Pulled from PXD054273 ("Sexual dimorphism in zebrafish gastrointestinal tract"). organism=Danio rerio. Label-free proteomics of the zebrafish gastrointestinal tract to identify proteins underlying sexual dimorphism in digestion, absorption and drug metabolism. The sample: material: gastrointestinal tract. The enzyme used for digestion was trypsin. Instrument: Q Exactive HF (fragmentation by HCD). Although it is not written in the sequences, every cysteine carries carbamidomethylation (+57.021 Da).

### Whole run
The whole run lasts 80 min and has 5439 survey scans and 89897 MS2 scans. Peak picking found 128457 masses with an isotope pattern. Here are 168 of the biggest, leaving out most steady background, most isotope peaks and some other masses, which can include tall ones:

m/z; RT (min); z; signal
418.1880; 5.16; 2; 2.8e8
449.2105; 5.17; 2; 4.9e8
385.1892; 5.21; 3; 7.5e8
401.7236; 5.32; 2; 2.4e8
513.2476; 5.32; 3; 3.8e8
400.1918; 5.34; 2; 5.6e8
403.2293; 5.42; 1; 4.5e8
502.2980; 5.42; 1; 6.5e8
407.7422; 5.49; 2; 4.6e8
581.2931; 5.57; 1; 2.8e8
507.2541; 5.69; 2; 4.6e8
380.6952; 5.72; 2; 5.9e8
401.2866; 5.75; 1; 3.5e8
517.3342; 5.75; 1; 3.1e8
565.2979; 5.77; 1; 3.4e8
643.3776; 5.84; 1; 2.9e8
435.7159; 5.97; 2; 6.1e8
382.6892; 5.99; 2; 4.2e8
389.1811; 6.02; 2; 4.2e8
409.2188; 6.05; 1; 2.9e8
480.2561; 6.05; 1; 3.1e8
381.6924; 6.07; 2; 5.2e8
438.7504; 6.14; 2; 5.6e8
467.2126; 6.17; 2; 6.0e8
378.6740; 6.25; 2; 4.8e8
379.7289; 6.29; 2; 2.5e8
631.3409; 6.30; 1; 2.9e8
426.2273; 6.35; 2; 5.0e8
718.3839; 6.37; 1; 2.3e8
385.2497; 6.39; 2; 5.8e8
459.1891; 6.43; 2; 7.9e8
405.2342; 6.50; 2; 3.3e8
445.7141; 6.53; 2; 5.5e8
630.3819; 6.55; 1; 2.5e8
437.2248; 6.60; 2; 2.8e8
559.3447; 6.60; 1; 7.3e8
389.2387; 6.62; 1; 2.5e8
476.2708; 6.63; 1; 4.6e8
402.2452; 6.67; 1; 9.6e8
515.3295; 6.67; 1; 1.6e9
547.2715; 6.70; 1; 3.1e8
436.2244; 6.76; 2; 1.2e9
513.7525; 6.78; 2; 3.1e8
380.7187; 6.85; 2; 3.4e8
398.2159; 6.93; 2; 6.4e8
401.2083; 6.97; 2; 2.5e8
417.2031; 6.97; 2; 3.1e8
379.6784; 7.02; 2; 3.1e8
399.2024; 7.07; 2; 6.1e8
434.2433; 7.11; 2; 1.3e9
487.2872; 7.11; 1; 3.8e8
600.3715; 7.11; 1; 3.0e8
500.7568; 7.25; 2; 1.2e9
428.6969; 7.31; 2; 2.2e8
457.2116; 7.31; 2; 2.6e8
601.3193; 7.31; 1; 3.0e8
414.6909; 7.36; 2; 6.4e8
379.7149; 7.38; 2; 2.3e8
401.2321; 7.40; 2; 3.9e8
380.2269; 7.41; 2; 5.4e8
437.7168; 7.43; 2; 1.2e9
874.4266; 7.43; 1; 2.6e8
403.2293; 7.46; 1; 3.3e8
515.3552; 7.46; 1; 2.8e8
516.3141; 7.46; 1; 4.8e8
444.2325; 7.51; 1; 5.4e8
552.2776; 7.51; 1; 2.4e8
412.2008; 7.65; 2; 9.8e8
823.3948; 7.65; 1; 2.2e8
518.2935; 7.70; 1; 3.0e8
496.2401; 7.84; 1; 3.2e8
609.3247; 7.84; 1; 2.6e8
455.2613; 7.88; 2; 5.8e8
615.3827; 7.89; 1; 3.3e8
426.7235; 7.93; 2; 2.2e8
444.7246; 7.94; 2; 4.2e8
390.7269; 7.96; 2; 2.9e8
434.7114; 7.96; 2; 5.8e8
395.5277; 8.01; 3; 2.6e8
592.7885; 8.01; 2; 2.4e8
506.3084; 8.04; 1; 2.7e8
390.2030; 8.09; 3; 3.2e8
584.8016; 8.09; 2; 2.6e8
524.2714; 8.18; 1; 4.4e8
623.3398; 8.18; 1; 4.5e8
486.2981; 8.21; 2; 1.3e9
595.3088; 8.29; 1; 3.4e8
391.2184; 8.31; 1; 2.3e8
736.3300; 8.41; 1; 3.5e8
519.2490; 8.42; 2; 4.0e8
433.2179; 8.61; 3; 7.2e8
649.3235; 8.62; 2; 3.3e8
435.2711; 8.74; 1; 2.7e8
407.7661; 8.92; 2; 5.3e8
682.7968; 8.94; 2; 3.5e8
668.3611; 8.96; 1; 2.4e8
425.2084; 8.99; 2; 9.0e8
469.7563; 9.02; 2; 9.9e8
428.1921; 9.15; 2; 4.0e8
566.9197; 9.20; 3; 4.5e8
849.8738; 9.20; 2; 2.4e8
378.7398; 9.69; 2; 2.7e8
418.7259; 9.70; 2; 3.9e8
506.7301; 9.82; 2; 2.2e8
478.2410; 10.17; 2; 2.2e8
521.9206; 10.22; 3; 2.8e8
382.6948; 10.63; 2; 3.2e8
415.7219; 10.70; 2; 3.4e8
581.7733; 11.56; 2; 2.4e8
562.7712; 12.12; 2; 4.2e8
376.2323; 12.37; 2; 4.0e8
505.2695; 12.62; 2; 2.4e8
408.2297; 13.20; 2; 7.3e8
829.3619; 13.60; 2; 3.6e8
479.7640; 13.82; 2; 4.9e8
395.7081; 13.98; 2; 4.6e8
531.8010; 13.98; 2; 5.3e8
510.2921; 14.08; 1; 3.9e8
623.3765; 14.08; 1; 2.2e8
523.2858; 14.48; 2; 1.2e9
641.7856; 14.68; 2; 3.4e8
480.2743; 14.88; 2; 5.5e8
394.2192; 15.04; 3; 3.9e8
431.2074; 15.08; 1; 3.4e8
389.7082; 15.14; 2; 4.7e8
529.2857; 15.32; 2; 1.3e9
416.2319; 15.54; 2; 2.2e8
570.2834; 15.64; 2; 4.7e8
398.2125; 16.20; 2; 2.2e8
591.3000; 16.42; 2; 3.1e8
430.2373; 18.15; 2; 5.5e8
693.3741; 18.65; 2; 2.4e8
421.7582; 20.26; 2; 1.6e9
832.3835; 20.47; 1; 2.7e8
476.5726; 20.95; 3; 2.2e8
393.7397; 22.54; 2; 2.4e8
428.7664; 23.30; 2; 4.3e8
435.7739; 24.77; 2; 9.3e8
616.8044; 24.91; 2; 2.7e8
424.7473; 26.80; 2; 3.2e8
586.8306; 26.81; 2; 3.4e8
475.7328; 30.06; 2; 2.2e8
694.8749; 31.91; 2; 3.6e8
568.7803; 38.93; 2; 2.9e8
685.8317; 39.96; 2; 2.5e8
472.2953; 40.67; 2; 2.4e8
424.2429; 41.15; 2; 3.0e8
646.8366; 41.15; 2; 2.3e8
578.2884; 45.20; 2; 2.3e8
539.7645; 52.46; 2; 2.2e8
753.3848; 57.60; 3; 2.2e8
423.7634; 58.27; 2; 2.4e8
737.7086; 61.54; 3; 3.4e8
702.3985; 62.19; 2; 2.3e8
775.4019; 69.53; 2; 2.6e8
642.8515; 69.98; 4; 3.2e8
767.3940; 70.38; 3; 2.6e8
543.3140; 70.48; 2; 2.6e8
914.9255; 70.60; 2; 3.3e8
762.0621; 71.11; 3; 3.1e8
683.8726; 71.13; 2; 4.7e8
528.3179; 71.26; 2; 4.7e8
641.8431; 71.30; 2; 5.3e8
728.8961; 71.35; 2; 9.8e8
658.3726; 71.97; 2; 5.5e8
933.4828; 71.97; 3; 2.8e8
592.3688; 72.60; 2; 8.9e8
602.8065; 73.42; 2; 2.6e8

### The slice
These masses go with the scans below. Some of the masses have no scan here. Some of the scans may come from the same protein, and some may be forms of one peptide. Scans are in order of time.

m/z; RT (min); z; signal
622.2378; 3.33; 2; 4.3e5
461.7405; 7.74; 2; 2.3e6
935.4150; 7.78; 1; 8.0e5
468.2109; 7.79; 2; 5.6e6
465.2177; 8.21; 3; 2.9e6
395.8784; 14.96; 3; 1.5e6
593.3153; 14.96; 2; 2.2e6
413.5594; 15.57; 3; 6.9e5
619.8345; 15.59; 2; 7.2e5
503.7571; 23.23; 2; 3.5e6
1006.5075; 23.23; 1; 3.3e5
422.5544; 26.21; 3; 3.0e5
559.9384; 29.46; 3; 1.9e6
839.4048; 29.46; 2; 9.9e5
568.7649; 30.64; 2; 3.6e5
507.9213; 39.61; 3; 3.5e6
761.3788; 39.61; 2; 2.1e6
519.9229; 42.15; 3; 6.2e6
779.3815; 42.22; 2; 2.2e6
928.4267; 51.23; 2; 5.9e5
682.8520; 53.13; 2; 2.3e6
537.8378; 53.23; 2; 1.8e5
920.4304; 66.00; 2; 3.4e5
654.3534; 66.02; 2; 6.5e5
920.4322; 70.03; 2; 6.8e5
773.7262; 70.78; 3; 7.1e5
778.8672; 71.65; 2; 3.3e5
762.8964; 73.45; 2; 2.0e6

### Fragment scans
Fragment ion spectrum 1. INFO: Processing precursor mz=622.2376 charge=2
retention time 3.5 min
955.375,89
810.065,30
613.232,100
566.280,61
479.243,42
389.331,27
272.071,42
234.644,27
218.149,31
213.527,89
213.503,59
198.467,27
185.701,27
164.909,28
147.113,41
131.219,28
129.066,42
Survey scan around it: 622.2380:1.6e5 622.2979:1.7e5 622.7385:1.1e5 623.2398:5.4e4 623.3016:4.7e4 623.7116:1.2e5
Call: QCNCDSSSSAK
Match confidence: 0.99
Alternative assignments: n/a
Source protein: Uncharacterized protein ces2b (ces2b, A0A8M9PZ17)
Fragment matches:
ion	m/z
y1	147.113
y2	218.149
y5	479.243
y6	566.280
y9	955.375
b2-NH3	272.071
precursor-H2O++	613.232

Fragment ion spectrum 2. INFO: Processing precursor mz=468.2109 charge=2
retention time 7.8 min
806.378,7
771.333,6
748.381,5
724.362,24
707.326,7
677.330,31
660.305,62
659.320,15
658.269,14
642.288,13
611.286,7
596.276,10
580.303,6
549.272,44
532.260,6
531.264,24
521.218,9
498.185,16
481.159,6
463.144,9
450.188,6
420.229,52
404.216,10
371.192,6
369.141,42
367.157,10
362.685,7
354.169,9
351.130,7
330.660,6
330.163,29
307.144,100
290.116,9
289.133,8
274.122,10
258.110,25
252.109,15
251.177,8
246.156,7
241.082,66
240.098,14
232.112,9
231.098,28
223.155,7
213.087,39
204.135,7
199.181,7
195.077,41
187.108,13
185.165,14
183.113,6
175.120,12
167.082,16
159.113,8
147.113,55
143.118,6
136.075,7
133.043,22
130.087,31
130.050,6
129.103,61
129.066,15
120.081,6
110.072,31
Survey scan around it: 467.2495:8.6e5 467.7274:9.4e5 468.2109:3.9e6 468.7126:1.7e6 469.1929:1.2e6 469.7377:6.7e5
Call: EEQELCK
Match confidence: 0.99
Alternative assignments: n/a
Source protein: Uncharacterized protein ces2b (ces2b, A0A8M9PZ17)
Fragment matches:
ion	m/z
y1	147.113
y2	307.144
y3	420.229
y4	549.272
y5	677.330
y6	806.378
y1-H2O	129.103
y1-NH3	130.087
y2-H2O	289.133
y2-NH3	290.116
y4-H2O	531.264
y5-H2O	659.320
y5-NH3	660.305
y5-H2O++	330.163
b2-H2O	241.082
b3-H2O	369.141
b4-H2O	498.185
a2	231.098
int EQ-H2O	240.098
int EQ	258.110
int LC	274.122
int QEL	371.192
immonium C(cam)	133.043

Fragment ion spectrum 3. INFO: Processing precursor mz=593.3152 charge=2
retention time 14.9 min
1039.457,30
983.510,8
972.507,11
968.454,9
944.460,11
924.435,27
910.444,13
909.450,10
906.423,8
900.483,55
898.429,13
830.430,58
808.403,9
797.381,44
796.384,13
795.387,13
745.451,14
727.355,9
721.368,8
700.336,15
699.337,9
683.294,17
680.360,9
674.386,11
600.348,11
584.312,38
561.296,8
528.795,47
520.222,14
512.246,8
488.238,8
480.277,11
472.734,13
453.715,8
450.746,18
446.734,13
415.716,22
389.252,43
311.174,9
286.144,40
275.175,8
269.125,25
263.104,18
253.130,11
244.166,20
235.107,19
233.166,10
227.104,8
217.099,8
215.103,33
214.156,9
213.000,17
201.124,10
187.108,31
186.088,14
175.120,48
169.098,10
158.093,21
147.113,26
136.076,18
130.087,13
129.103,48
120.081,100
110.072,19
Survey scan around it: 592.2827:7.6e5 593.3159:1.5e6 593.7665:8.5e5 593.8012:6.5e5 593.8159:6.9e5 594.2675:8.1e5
Call: ERPEIGDTIR
Match confidence: 0.99
Alternative assignments: n/a
Source protein: Chaperone Ric-8B (ric8b, Q6DRJ9)
Fragment matches:
ion	m/z
y1	175.120
y3	389.252
y5	561.296
y6	674.386
y8	900.483
y8++	450.746
y9++	528.795
b4	512.246
b7	797.381
b8	898.429
y1-NH3	158.093
b2-NH3	269.125
precursor-H2O++	584.312
Likely also present: FDEDEEFKK (2+, m/z 593.77): y1 147.113, b2 263.104, y5 680.360, y6 795.387, y7 924.435, y8 1039.457

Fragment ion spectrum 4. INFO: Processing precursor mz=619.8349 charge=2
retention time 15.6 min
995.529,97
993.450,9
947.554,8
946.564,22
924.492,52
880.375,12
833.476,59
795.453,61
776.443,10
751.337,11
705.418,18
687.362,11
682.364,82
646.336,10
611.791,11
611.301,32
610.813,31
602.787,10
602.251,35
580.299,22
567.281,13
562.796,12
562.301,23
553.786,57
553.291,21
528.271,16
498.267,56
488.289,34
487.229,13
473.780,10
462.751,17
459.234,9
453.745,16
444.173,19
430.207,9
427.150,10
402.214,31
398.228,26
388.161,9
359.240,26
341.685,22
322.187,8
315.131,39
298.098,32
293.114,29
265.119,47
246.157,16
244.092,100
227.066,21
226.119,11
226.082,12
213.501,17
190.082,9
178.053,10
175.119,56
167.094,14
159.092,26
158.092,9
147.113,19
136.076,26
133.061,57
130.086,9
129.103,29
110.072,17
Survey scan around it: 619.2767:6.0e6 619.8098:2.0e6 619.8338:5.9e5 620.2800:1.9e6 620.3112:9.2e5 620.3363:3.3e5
Call: EYLGATTDKIK
Match confidence: 0.90
Alternative assignments: n/a
Source protein: Uncharacterized protein ces2b (ces2b, A0A8M9PZ17)
Fragment matches:
ion	m/z
y1	147.113
y6	705.418
y7	776.443
y8	833.476
y9	946.564
y9++	473.780
b2	293.114
y1-H2O	129.103
y1-NH3	130.086
a2	265.119
immonium Y	136.076

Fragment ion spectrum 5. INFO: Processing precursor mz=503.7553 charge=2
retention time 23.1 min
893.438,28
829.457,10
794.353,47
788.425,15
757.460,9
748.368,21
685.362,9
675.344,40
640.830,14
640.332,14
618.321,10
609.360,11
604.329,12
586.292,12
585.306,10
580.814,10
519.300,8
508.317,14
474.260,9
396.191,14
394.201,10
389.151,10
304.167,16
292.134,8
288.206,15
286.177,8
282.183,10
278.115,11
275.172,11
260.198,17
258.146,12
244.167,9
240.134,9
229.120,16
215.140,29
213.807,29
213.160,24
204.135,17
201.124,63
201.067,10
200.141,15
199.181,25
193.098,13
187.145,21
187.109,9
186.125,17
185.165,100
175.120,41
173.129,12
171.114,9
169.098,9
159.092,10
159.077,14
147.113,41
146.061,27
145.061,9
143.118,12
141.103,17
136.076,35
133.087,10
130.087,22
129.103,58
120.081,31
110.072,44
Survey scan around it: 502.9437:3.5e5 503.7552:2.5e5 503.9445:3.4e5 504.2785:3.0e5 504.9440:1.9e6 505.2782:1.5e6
Call: IVDCLMQK
Match confidence: 0.99
Alternative assignments: n/a
Source protein: Uncharacterized protein ces2b (ces2b, A0A8M9PZ17)
Fragment matches:
ion	m/z
y1	147.113
y2	275.172
y4	519.300
y6	794.353
b2	213.160
y1-H2O	129.103
y1-NH3	130.087
y2-NH3	258.146
a2	185.165
int DCL	389.151

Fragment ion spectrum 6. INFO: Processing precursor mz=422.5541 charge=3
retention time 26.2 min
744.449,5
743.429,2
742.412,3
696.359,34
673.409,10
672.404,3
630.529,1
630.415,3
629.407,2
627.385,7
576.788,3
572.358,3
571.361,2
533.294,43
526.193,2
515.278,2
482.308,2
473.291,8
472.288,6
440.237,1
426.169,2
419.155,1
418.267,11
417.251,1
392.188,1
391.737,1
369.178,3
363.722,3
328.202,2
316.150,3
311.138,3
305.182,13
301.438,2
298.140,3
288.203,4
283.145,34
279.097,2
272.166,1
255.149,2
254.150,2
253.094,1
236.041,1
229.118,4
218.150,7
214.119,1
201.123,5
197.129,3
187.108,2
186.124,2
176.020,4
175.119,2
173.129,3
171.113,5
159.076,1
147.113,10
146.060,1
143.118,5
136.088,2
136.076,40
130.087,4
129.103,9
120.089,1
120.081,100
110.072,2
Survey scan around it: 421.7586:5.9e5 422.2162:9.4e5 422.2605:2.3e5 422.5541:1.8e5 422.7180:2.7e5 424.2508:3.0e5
Call: LGDTHDPIEIR
Match confidence: 0.90
Alternative assignments: n/a
Source protein: Uncharacterized protein ces2b (ces2b, A0A8M9PZ17)
Fragment matches:
ion	m/z
y1	175.119
y2	288.203
y3	417.251
y5	627.385
y6	742.412
y7++	440.237
y10++	576.788
b2	171.113
b4-H2O	369.178
b6-H2O++	311.138
a2	143.118
immonium H	110.072

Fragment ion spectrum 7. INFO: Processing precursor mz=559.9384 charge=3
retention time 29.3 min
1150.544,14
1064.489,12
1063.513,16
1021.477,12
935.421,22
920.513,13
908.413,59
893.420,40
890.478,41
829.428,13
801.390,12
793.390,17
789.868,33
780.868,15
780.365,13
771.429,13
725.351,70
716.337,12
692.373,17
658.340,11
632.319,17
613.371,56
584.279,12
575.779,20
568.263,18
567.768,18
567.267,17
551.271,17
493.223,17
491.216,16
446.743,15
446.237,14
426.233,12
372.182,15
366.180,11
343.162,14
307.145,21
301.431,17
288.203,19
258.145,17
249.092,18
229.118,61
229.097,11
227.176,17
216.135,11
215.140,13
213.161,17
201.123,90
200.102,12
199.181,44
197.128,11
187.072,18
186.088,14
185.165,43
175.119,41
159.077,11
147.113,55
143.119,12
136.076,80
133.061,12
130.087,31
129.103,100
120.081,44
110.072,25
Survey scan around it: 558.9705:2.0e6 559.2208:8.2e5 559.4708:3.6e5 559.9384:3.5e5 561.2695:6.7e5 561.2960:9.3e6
Call: VEGELSKEEQELCK
Match confidence: 0.99
Alternative assignments: n/a
Source protein: Uncharacterized protein ces2b (ces2b, A0A8M9PZ17)
Fragment matches:
ion	m/z
y1	147.113
y2	307.145
y7	935.421
y8	1063.513
y9	1150.544
y9++	575.779
y10++	632.319
y12++	725.351
y13++	789.868
b2	229.118
y1-H2O	129.103
y1-NH3	130.087
y9-NH3++	567.267
y12-H2O++	716.337
y13-H2O++	780.868
a2	201.123
a3	258.145
y9-NH3++ M+1	567.768

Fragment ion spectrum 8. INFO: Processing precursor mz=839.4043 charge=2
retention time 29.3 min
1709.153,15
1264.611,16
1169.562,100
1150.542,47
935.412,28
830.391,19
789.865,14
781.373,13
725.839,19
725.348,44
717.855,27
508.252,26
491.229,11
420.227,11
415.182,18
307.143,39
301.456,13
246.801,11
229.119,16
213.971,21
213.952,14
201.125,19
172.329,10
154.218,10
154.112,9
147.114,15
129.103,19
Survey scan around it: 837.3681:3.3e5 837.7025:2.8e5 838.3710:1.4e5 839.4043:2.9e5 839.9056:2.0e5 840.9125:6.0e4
The same neutral mass as scan 7, in a different charge state and at about the same time. The peaks in common include scan 7's b2, y1, y2, y7, y9, y12++ and y13++.
Call: VEGELSKEEQELCK
Match confidence: 0.99
Alternative assignments: n/a
Source protein: Uncharacterized protein ces2b (ces2b, A0A8M9PZ17)
Fragment matches:
ion	m/z
y1	147.114
y2	307.143
y3	420.227
y7	935.412
y9	1150.542
y12++	725.348
y13++	789.865
b2	229.119
b4	415.182
y1-H2O	129.103
a2	201.125
precursor-H2O++	830.391

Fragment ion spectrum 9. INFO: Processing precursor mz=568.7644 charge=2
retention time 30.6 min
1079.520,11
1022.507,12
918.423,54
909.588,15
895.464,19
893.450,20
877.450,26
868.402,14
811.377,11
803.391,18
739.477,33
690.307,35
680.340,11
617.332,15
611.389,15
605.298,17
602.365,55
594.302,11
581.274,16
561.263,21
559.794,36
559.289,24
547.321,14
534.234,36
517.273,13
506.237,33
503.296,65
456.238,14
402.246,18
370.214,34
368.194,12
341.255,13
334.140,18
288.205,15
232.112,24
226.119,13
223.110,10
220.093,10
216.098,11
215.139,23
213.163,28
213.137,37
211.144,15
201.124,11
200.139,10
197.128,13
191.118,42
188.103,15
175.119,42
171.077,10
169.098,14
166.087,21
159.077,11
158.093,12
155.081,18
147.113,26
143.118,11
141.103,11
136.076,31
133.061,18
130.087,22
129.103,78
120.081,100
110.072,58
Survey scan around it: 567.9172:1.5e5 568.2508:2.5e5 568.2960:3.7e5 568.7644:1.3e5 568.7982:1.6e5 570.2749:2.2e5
Call: AFDLEEEGAR
Match confidence: 0.99
Alternative assignments: n/a
Source protein: Chaperone Ric-8B (ric8b, Q6DRJ9)
Fragment matches:
ion	m/z
y1	175.119
y5	561.263
y6	690.307
y7	803.391
y8	918.423
b3	334.140
y1-NH3	158.093
a2	191.118
immonium F	120.081

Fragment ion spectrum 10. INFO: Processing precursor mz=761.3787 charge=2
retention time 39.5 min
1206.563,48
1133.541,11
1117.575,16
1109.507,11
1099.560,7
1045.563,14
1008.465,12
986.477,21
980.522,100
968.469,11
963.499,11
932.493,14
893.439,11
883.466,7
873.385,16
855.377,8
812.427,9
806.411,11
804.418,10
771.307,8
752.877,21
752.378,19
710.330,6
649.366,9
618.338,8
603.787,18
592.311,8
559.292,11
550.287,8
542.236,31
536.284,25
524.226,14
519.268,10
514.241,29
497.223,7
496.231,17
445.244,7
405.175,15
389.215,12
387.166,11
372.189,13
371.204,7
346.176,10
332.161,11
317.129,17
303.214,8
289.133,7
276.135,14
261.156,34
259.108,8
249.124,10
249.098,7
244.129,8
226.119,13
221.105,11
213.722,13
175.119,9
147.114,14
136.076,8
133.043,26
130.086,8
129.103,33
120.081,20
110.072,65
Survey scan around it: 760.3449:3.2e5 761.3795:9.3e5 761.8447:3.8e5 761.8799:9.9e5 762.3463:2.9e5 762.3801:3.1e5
Call: EFQHPAYIFQNK
Match confidence: 0.99
Alternative assignments: n/a
Source protein: Uncharacterized protein ces2b (ces2b, A0A8M9PZ17)
Fragment matches:
ion	m/z
y1	147.114
y2	261.156
y3	389.215
y4	536.284
y5	649.366
y6	812.427
y7	883.466
y8	980.522
y9	1117.575
y9++	559.292
b3	405.175
b4	542.236
b6	710.330
b7	873.385
b8	986.477
b9	1133.541
y1-H2O	129.103
y1-NH3	130.086
y2-NH3	244.129
y3-H2O	371.204
y3-NH3	372.189
y8-NH3	963.499
b2-H2O	259.108
b3-H2O	387.166
b4-H2O	524.226
b7-H2O	855.377
b8-H2O	968.469
a2	249.124
a4	514.241
precursor-H2O++	752.378
precursor-NH3++	752.877
int FQ	276.135
int PAY	332.161
int PAYI	445.244
int PAYIF	592.311
immonium H	110.072
immonium F	120.081
immonium Y	136.076

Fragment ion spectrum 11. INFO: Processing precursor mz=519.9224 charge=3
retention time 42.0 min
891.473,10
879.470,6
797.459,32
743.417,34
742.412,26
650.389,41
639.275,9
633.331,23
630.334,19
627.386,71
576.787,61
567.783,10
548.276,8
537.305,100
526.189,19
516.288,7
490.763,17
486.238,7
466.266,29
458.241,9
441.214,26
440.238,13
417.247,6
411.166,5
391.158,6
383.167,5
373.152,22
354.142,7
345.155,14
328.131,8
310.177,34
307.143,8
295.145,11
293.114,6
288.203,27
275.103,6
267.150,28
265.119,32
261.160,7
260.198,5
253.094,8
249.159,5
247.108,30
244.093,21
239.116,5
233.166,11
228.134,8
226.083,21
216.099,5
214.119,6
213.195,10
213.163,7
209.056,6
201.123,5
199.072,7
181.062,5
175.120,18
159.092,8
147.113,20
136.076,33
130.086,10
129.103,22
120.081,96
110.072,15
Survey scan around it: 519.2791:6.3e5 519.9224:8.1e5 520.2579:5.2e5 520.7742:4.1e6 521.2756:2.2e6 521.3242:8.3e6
Compared with scan 6, this peptide measures about 292.10 Da heavier. The peaks in common include that scan's y1, y2, y3, y5, y6, y7++ and y10++.
Call: EYLGDTHDPIEIR
Match confidence: 0.99
Alternative assignments: n/a
Source protein: Uncharacterized protein ces2b (ces2b, A0A8M9PZ17)
Fragment matches:
ion	m/z
y1	175.120
y2	288.203
y3	417.247
y5	627.386
y6	742.412
y7	879.470
y7++	440.238
y8++	490.763
y9++	548.276
y10++	576.787
y11++	633.331
b2	293.114
y10-H2O++	567.783
b2-H2O	275.103
a2	265.119
int DTH	354.142
int GDTH	411.166
immonium H	110.072
immonium Y	136.076

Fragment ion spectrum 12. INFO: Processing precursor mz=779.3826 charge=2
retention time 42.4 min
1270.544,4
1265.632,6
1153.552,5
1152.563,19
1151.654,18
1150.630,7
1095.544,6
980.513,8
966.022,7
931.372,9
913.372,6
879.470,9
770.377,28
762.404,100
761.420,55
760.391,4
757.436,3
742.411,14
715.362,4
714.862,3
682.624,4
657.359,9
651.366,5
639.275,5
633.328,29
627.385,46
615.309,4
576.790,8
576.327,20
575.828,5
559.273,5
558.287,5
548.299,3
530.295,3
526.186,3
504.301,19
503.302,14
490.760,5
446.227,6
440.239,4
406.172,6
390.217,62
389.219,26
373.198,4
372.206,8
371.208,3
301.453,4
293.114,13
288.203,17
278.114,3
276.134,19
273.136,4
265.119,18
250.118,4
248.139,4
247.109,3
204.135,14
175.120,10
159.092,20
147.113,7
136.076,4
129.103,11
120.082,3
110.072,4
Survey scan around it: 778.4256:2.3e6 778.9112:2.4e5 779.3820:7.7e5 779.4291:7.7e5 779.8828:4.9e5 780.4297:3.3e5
Same neutral mass as scan 11, in a different charge state and at about the same time. Shared peaks include that scan's y2, y5, y6, y7, y7++, y8++, y10++ and y11++.
Call: EYLGDTHDPIEIR
Match confidence: 0.99
Alternative assignments: n/a
Source protein: Uncharacterized protein ces2b (ces2b, A0A8M9PZ17)
Fragment matches:
ion	m/z
y1	175.120
y2	288.203
y5	627.385
y6	742.411
y7	879.470
y7++	440.239
y8	980.513
y8++	490.760
y9	1095.544
y10	1152.563
y10++	576.790
y11	1265.632
y11++	633.328
y12++	714.862
b2	293.114
b8	931.372
b11	1270.544
b8-H2O	913.372
a2	265.119
precursor-H2O++	770.377
immonium H	110.072
immonium Y	136.076
y12++ M+1	715.362

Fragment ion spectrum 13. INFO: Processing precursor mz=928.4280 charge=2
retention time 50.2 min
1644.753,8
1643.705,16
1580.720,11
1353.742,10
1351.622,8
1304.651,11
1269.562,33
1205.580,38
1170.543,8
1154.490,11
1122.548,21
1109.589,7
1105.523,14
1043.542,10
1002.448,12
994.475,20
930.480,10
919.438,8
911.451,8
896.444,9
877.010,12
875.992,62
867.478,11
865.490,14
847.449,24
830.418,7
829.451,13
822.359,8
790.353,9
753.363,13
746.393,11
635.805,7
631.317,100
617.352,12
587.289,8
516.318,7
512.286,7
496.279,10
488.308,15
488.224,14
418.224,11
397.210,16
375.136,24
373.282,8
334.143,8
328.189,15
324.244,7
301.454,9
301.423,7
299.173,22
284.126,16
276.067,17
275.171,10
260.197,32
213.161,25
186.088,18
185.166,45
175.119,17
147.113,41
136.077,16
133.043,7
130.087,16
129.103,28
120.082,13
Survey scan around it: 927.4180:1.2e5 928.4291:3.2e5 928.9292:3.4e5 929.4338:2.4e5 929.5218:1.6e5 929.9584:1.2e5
Call: IVDCVM[+15.9949]QM[+15.9949]TEEDILK
Match confidence: 0.99
Alternative assignments: n/a
Source protein: Uncharacterized protein ces2b (ces2b, A0A8M9PZ17)
Fragment matches:
ion	m/z
y1	147.113
y2	260.197
y3	373.282
y4	488.308
y5	617.352
y6	746.393
y7	847.449
y8	994.475
y9	1122.548
y10	1269.562
y13	1643.705
y13++	822.359
b2	213.161
b3	328.189
b4	488.224
b5	587.289
y1-H2O	129.103
y1-NH3	130.087
y7-NH3	830.418
y8-CH4SO	930.480
y9-NH3	1105.523
y10-CH4SO	1205.580
y11-CH4SO	1304.651
y11-NH3	1351.622
y13-CH4SO++	790.353
a2	185.166
precursor-H2O++	919.438
int VDC	375.136
immonium C(cam)	133.043

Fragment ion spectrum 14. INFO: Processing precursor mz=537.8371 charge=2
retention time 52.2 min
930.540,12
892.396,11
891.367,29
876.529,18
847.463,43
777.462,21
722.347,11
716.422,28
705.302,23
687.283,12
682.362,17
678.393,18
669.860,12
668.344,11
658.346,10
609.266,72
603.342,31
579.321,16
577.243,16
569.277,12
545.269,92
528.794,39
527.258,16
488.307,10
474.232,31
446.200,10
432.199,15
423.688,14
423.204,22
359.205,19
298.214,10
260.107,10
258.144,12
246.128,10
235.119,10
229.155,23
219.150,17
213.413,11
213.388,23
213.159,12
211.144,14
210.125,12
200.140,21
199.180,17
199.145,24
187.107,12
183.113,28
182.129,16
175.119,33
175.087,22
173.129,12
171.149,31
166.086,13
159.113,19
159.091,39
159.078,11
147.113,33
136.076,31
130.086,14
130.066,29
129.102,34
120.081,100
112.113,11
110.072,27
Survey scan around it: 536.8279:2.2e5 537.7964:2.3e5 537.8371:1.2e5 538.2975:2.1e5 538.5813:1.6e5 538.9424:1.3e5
Call: VVVVVIQYR
Match confidence: 0.90
Alternative assignments: n/a
Source protein: Uncharacterized protein ces2b (ces2b, A0A8M9PZ17)
Fragment matches:
ion	m/z
y1	175.119
y4	579.321
y5	678.393
y6	777.462
y7	876.529
y8++	488.307
b2	199.145
b3	298.214
a2	171.149
immonium Y	136.076

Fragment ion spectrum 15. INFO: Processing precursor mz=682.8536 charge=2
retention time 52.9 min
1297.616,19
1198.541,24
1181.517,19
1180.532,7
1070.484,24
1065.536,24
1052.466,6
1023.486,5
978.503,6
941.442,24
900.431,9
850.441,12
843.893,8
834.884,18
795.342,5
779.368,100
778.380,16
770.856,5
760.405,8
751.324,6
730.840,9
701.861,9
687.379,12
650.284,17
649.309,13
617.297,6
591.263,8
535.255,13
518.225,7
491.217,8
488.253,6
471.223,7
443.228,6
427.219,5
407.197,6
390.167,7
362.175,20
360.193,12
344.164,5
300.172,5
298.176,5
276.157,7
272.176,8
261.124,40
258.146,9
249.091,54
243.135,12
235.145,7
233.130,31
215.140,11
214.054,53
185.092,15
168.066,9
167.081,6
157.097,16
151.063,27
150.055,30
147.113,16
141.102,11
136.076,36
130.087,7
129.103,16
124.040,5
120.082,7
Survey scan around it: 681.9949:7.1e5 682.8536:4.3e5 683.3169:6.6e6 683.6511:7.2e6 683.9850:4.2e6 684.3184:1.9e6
Call: LWSQYGVDQIR
Match confidence: 0.90
Alternative assignments: n/a
Source protein: Ubiquitin-protein ligase E3A (ube3a, Q5U398)
Fragment matches:
ion	m/z
y6	687.379
y7	850.441
y8	978.503
y9	1065.536
b2	300.172
a2	272.176
immonium Y	136.076
Likely also present: TM[+15.9949]LEPYVQEYKDQMEK (3+, m/z 683.32): y1 147.113, b2 249.091, y2 276.157, b3 362.175, y3 407.197, b4 491.217, y4 535.255, y5 650.284, y6 778.380, y7 941.442, y8 1070.484, y9 1198.541, y10 1297.616

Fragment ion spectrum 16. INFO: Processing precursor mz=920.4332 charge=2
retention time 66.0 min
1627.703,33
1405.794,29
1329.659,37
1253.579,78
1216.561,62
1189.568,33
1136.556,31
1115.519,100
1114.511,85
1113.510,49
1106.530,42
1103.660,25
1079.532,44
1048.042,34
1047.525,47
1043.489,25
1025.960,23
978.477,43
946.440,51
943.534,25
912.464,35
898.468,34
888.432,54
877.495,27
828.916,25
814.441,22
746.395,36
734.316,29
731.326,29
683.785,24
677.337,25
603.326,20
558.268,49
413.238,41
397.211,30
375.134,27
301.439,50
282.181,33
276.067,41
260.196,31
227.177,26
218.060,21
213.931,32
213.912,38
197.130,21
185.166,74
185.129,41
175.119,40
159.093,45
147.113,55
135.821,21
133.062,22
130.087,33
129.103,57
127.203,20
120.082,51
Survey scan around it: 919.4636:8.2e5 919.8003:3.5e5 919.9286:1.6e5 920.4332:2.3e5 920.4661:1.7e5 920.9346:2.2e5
Relative to scan 13, this peptide measures about 15.99 Da lighter. The peaks in common include that scan's y1, y2 and y6. Moved by the same mass: that scan's y8 to 978.477, y10 to 1253.579, y13 to 1627.703.
Call: IVDCVM[+15.9949]QMTEEDILK
Match confidence: 0.99
Alternative assignments: n/a
Source protein: Uncharacterized protein ces2b (ces2b, A0A8M9PZ17)
Fragment matches:
ion	m/z
y1	147.113
y2	260.196
y6	746.395
y8	978.477
y9	1106.530
y10	1253.579
y13	1627.703
b6	734.316
y1-H2O	129.103
y1-NH3	130.087
y10-CH4SO	1189.568
a2	185.166
precursor-CH4SO++	888.432
int VDC	375.134

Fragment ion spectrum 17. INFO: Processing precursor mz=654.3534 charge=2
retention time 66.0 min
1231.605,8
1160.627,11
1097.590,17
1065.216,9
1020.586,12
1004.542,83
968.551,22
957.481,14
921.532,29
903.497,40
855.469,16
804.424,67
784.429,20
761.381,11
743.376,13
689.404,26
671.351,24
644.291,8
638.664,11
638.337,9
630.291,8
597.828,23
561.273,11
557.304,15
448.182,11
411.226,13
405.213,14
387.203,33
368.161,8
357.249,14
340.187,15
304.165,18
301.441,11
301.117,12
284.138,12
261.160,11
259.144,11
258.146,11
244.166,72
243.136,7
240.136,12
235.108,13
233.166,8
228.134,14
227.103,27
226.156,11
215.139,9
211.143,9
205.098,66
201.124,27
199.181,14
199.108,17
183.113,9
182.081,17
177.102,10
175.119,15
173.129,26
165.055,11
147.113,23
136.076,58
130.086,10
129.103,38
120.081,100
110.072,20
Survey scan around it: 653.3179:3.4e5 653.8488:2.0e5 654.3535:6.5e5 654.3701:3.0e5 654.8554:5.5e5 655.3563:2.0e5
Call: FGVTVDGQFLPK
Match confidence: 0.99
Alternative assignments: n/a
Source protein: Uncharacterized protein ces2b (ces2b, A0A8M9PZ17)
Fragment matches:
ion	m/z
y1	147.113
y2	244.166
y3	357.249
y6	689.404
y7	804.424
y8	903.497
y9	1004.542
y11	1160.627
b2	205.098
b3	304.165
b4	405.213
y1-H2O	129.103
y1-NH3	130.086
y2-H2O	226.156
b4-H2O	387.203
a2	177.102
int VT-CO	173.129
int VT-H2O	183.113
int VT	201.124
int FL-CO	233.166
int GVT-H2O	240.136
int GVT	258.146
int FL	261.160
int DGQ	301.117
int DGQF	448.182
immonium F	120.081
Likely also present: IPELAINPLGDR (2+, m/z 654.37): y1 175.119, b2 211.143, b3 340.187, y5 557.304, y6 671.351, y7 784.429, y8 855.469, y9 968.551, y10 1097.590

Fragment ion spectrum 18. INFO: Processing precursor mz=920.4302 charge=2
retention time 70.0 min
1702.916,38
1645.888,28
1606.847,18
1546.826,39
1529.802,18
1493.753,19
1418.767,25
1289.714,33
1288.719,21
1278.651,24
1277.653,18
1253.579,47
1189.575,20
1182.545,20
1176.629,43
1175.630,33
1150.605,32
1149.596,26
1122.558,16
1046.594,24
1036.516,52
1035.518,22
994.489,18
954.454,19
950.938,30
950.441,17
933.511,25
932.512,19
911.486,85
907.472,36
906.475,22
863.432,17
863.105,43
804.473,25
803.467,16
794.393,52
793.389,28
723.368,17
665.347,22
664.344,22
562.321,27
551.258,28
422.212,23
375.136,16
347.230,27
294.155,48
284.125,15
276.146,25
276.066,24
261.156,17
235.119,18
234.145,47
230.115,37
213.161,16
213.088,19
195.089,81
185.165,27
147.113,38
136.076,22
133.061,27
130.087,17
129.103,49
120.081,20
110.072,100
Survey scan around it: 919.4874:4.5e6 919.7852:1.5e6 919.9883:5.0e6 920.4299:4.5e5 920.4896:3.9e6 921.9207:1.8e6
Compared with scan 13, this peptide measures about 16.00 Da lighter. The peaks in common include scan 13's b2, y1 and y8. Moved by the same mass: that scan's y10 to 1253.579.
Call: IVDCVMQM[+15.9949]TEEDILK
Match confidence: 0.80
Alternative assignments: IVDCVM[+15.9949]QMTEEDILK (0.05)
Source protein: Uncharacterized protein ces2b (ces2b, A0A8M9PZ17)
Fragment matches (first sequence):
ion	m/z
y1	147.113
y8	994.489
y10	1253.579
b2	213.161
y1-H2O	129.103
y1-NH3	130.087
y10-CH4SO	1189.575
a2	185.165

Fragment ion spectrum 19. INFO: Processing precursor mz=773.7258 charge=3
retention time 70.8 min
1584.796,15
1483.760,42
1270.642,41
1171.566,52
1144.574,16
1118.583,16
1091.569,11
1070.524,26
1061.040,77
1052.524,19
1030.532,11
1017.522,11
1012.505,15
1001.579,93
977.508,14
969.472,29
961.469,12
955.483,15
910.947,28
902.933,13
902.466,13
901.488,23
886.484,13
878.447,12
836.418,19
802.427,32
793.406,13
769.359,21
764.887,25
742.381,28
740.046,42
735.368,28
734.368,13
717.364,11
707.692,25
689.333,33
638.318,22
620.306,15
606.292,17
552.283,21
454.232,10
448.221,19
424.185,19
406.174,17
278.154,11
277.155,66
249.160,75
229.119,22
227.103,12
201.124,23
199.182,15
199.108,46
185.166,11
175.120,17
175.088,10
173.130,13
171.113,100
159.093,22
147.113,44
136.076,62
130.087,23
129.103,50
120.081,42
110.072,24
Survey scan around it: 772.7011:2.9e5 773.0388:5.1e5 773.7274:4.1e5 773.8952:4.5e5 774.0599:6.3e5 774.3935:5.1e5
Call: TPPGGPDLTPELNEVLHNYQK
Match confidence: 0.99
Alternative assignments: n/a
Source protein: Utrophin isoform X1 (utrn, A0AC58INB8)
Fragment matches:
ion	m/z
y1	147.113
y4	552.283
y5	689.333
y6	802.427
y7	901.488
y8	1030.532
y9	1144.574
y12	1483.760
y12++	742.381
y13	1584.796
y16++	955.483
y18++	1012.505
y19++	1061.040
y19+++	707.692
y20+++	740.046
b2	199.108
b8	735.368
b9	836.418
y1-H2O	129.103
y1-NH3	130.087
y19-NH3++	1052.524
b3-H2O	278.154
b8-H2O	717.364
a2	171.113
int DL-CO	201.124
int PE	227.103
int DL	229.119
int NYQ	406.174
int PGGPD	424.185
int PELN	454.232
immonium H	110.072
immonium Y	136.076

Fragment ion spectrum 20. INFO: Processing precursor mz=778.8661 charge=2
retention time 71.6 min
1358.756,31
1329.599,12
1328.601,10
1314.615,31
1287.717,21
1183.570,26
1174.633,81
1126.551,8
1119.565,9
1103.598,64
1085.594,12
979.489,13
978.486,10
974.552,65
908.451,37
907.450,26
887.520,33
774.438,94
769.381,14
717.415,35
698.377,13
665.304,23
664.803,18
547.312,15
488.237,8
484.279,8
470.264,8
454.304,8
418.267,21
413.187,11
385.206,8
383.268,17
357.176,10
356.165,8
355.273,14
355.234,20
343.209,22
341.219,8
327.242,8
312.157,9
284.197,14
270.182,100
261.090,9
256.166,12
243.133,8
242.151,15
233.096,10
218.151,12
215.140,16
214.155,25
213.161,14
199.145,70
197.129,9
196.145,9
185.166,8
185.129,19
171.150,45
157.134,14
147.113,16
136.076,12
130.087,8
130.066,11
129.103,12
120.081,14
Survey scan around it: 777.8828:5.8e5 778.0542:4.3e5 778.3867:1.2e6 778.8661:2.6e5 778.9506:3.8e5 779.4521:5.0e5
Call: EMLGDFM[+15.9949]FNIPAR
Match confidence: 0.90
Alternative assignments: n/a
Source protein: Uncharacterized protein ces2b (ces2b, A0A8M9PZ17)
Fragment matches:
ion	m/z
y3	343.209
y6	717.415
y9	1126.551
y10	1183.570
b2	261.090
y10-CH4SO	1119.565
b3-H2O	356.165
b4-H2O	413.187
a2	233.096
immonium F	120.081

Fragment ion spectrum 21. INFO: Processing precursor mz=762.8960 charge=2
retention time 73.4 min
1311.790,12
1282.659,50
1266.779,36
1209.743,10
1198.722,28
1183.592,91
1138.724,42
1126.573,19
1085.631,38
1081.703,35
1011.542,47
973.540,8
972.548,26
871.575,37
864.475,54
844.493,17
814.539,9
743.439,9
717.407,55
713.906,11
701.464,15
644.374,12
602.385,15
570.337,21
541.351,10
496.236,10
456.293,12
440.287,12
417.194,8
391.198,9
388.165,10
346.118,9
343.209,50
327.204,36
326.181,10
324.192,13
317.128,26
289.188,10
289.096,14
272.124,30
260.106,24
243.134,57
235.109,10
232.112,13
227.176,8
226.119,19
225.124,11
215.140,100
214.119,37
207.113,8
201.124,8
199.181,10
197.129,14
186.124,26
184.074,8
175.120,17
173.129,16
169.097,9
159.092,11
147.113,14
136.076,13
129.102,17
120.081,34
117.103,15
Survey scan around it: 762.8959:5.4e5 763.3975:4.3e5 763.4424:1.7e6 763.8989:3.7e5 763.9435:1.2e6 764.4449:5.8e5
Call: EIVGDFFFNLPAR
Match confidence: 0.99
Alternative assignments: n/a
Source protein: Uncharacterized protein ces2b (ces2b, A0A8M9PZ17)
Fragment matches:
ion	m/z
y1	175.120
y3	343.209
y4	456.293
y5	570.337
y6	717.407
y7	864.475
y8	1011.542
y9	1126.573
y10	1183.592
y11	1282.659
b2	243.134
y3-NH3	326.181
b2-H2O	225.124
b3-H2O	324.192
b5-H2O	496.236
a2	215.140
int PA	169.097
int VGD	272.124
immonium F	120.081
Likely also present: NVIILQTVLQEVR (2+, m/z 762.96): b2 214.119, b3 327.204, b4 440.287, y5 644.374, y6 743.439, y7 844.493, y8 972.548, y9 1085.631, y10 1198.722

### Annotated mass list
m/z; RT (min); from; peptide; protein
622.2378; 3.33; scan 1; QCNCDSSSSAK; ces2b
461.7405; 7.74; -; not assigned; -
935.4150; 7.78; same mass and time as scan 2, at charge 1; EEQELCK; ces2b
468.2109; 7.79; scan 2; EEQELCK; ces2b
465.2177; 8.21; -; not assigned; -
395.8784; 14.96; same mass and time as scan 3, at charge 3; ERPEIGDTIR; ric8b
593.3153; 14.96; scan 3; ERPEIGDTIR; ric8b
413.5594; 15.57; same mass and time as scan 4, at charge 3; EYLGATTDKIK; ces2b
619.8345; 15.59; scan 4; EYLGATTDKIK; ces2b
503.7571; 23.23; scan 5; IVDCLMQK; ces2b
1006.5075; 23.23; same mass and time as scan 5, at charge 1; IVDCLMQK; ces2b
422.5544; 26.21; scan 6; LGDTHDPIEIR; ces2b
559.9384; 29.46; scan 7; VEGELSKEEQELCK; ces2b
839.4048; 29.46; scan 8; VEGELSKEEQELCK; ces2b
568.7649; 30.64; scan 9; AFDLEEEGAR; ric8b
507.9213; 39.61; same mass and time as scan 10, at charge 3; EFQHPAYIFQNK; ces2b
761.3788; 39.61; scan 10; EFQHPAYIFQNK; ces2b
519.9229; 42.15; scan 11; EYLGDTHDPIEIR; ces2b
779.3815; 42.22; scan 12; EYLGDTHDPIEIR; ces2b
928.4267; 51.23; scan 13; IVDCVM[+15.9949]QM[+15.9949]TEEDILK; ces2b
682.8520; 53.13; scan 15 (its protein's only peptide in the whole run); LWSQYGVDQIR; ube3a (rests on one peptide)
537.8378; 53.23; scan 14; VVVVVIQYR; ces2b
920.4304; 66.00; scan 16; IVDCVM[+15.9949]QMTEEDILK; ces2b
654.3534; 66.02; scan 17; FGVTVDGQFLPK; ces2b
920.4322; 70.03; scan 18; IVDCVMQM[+15.9949]TEEDILK (site uncertain); ces2b
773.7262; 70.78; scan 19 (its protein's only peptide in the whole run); TPPGGPDLTPELNEVLHNYQK; utrn (rests on one peptide)
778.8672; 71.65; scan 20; EMLGDFM[+15.9949]FNIPAR; ces2b
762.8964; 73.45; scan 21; EIVGDFFFNLPAR; ces2b

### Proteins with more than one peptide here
- Scans 1, 2, 4, 5, 6, 7, 8, 10, 11, 12, 13, 14, 16, 17, 18, 20 and 21: 13 peptides of Uncharacterized protein ces2b (ces2b, A0A8M9PZ17). These scans cover residues 166-174, 284-291, 406-418, 810-824, 834-845, 915-925, 932-944, 961-972, 1000-1013, 1326-1336 and 1442-1454 of its 1611 residues.
- Scans 3 and 9: 2 peptides of Chaperone Ric-8B (ric8b, Q6DRJ9). These scans cover residues 34-43 and 374-383 of its 536 residues.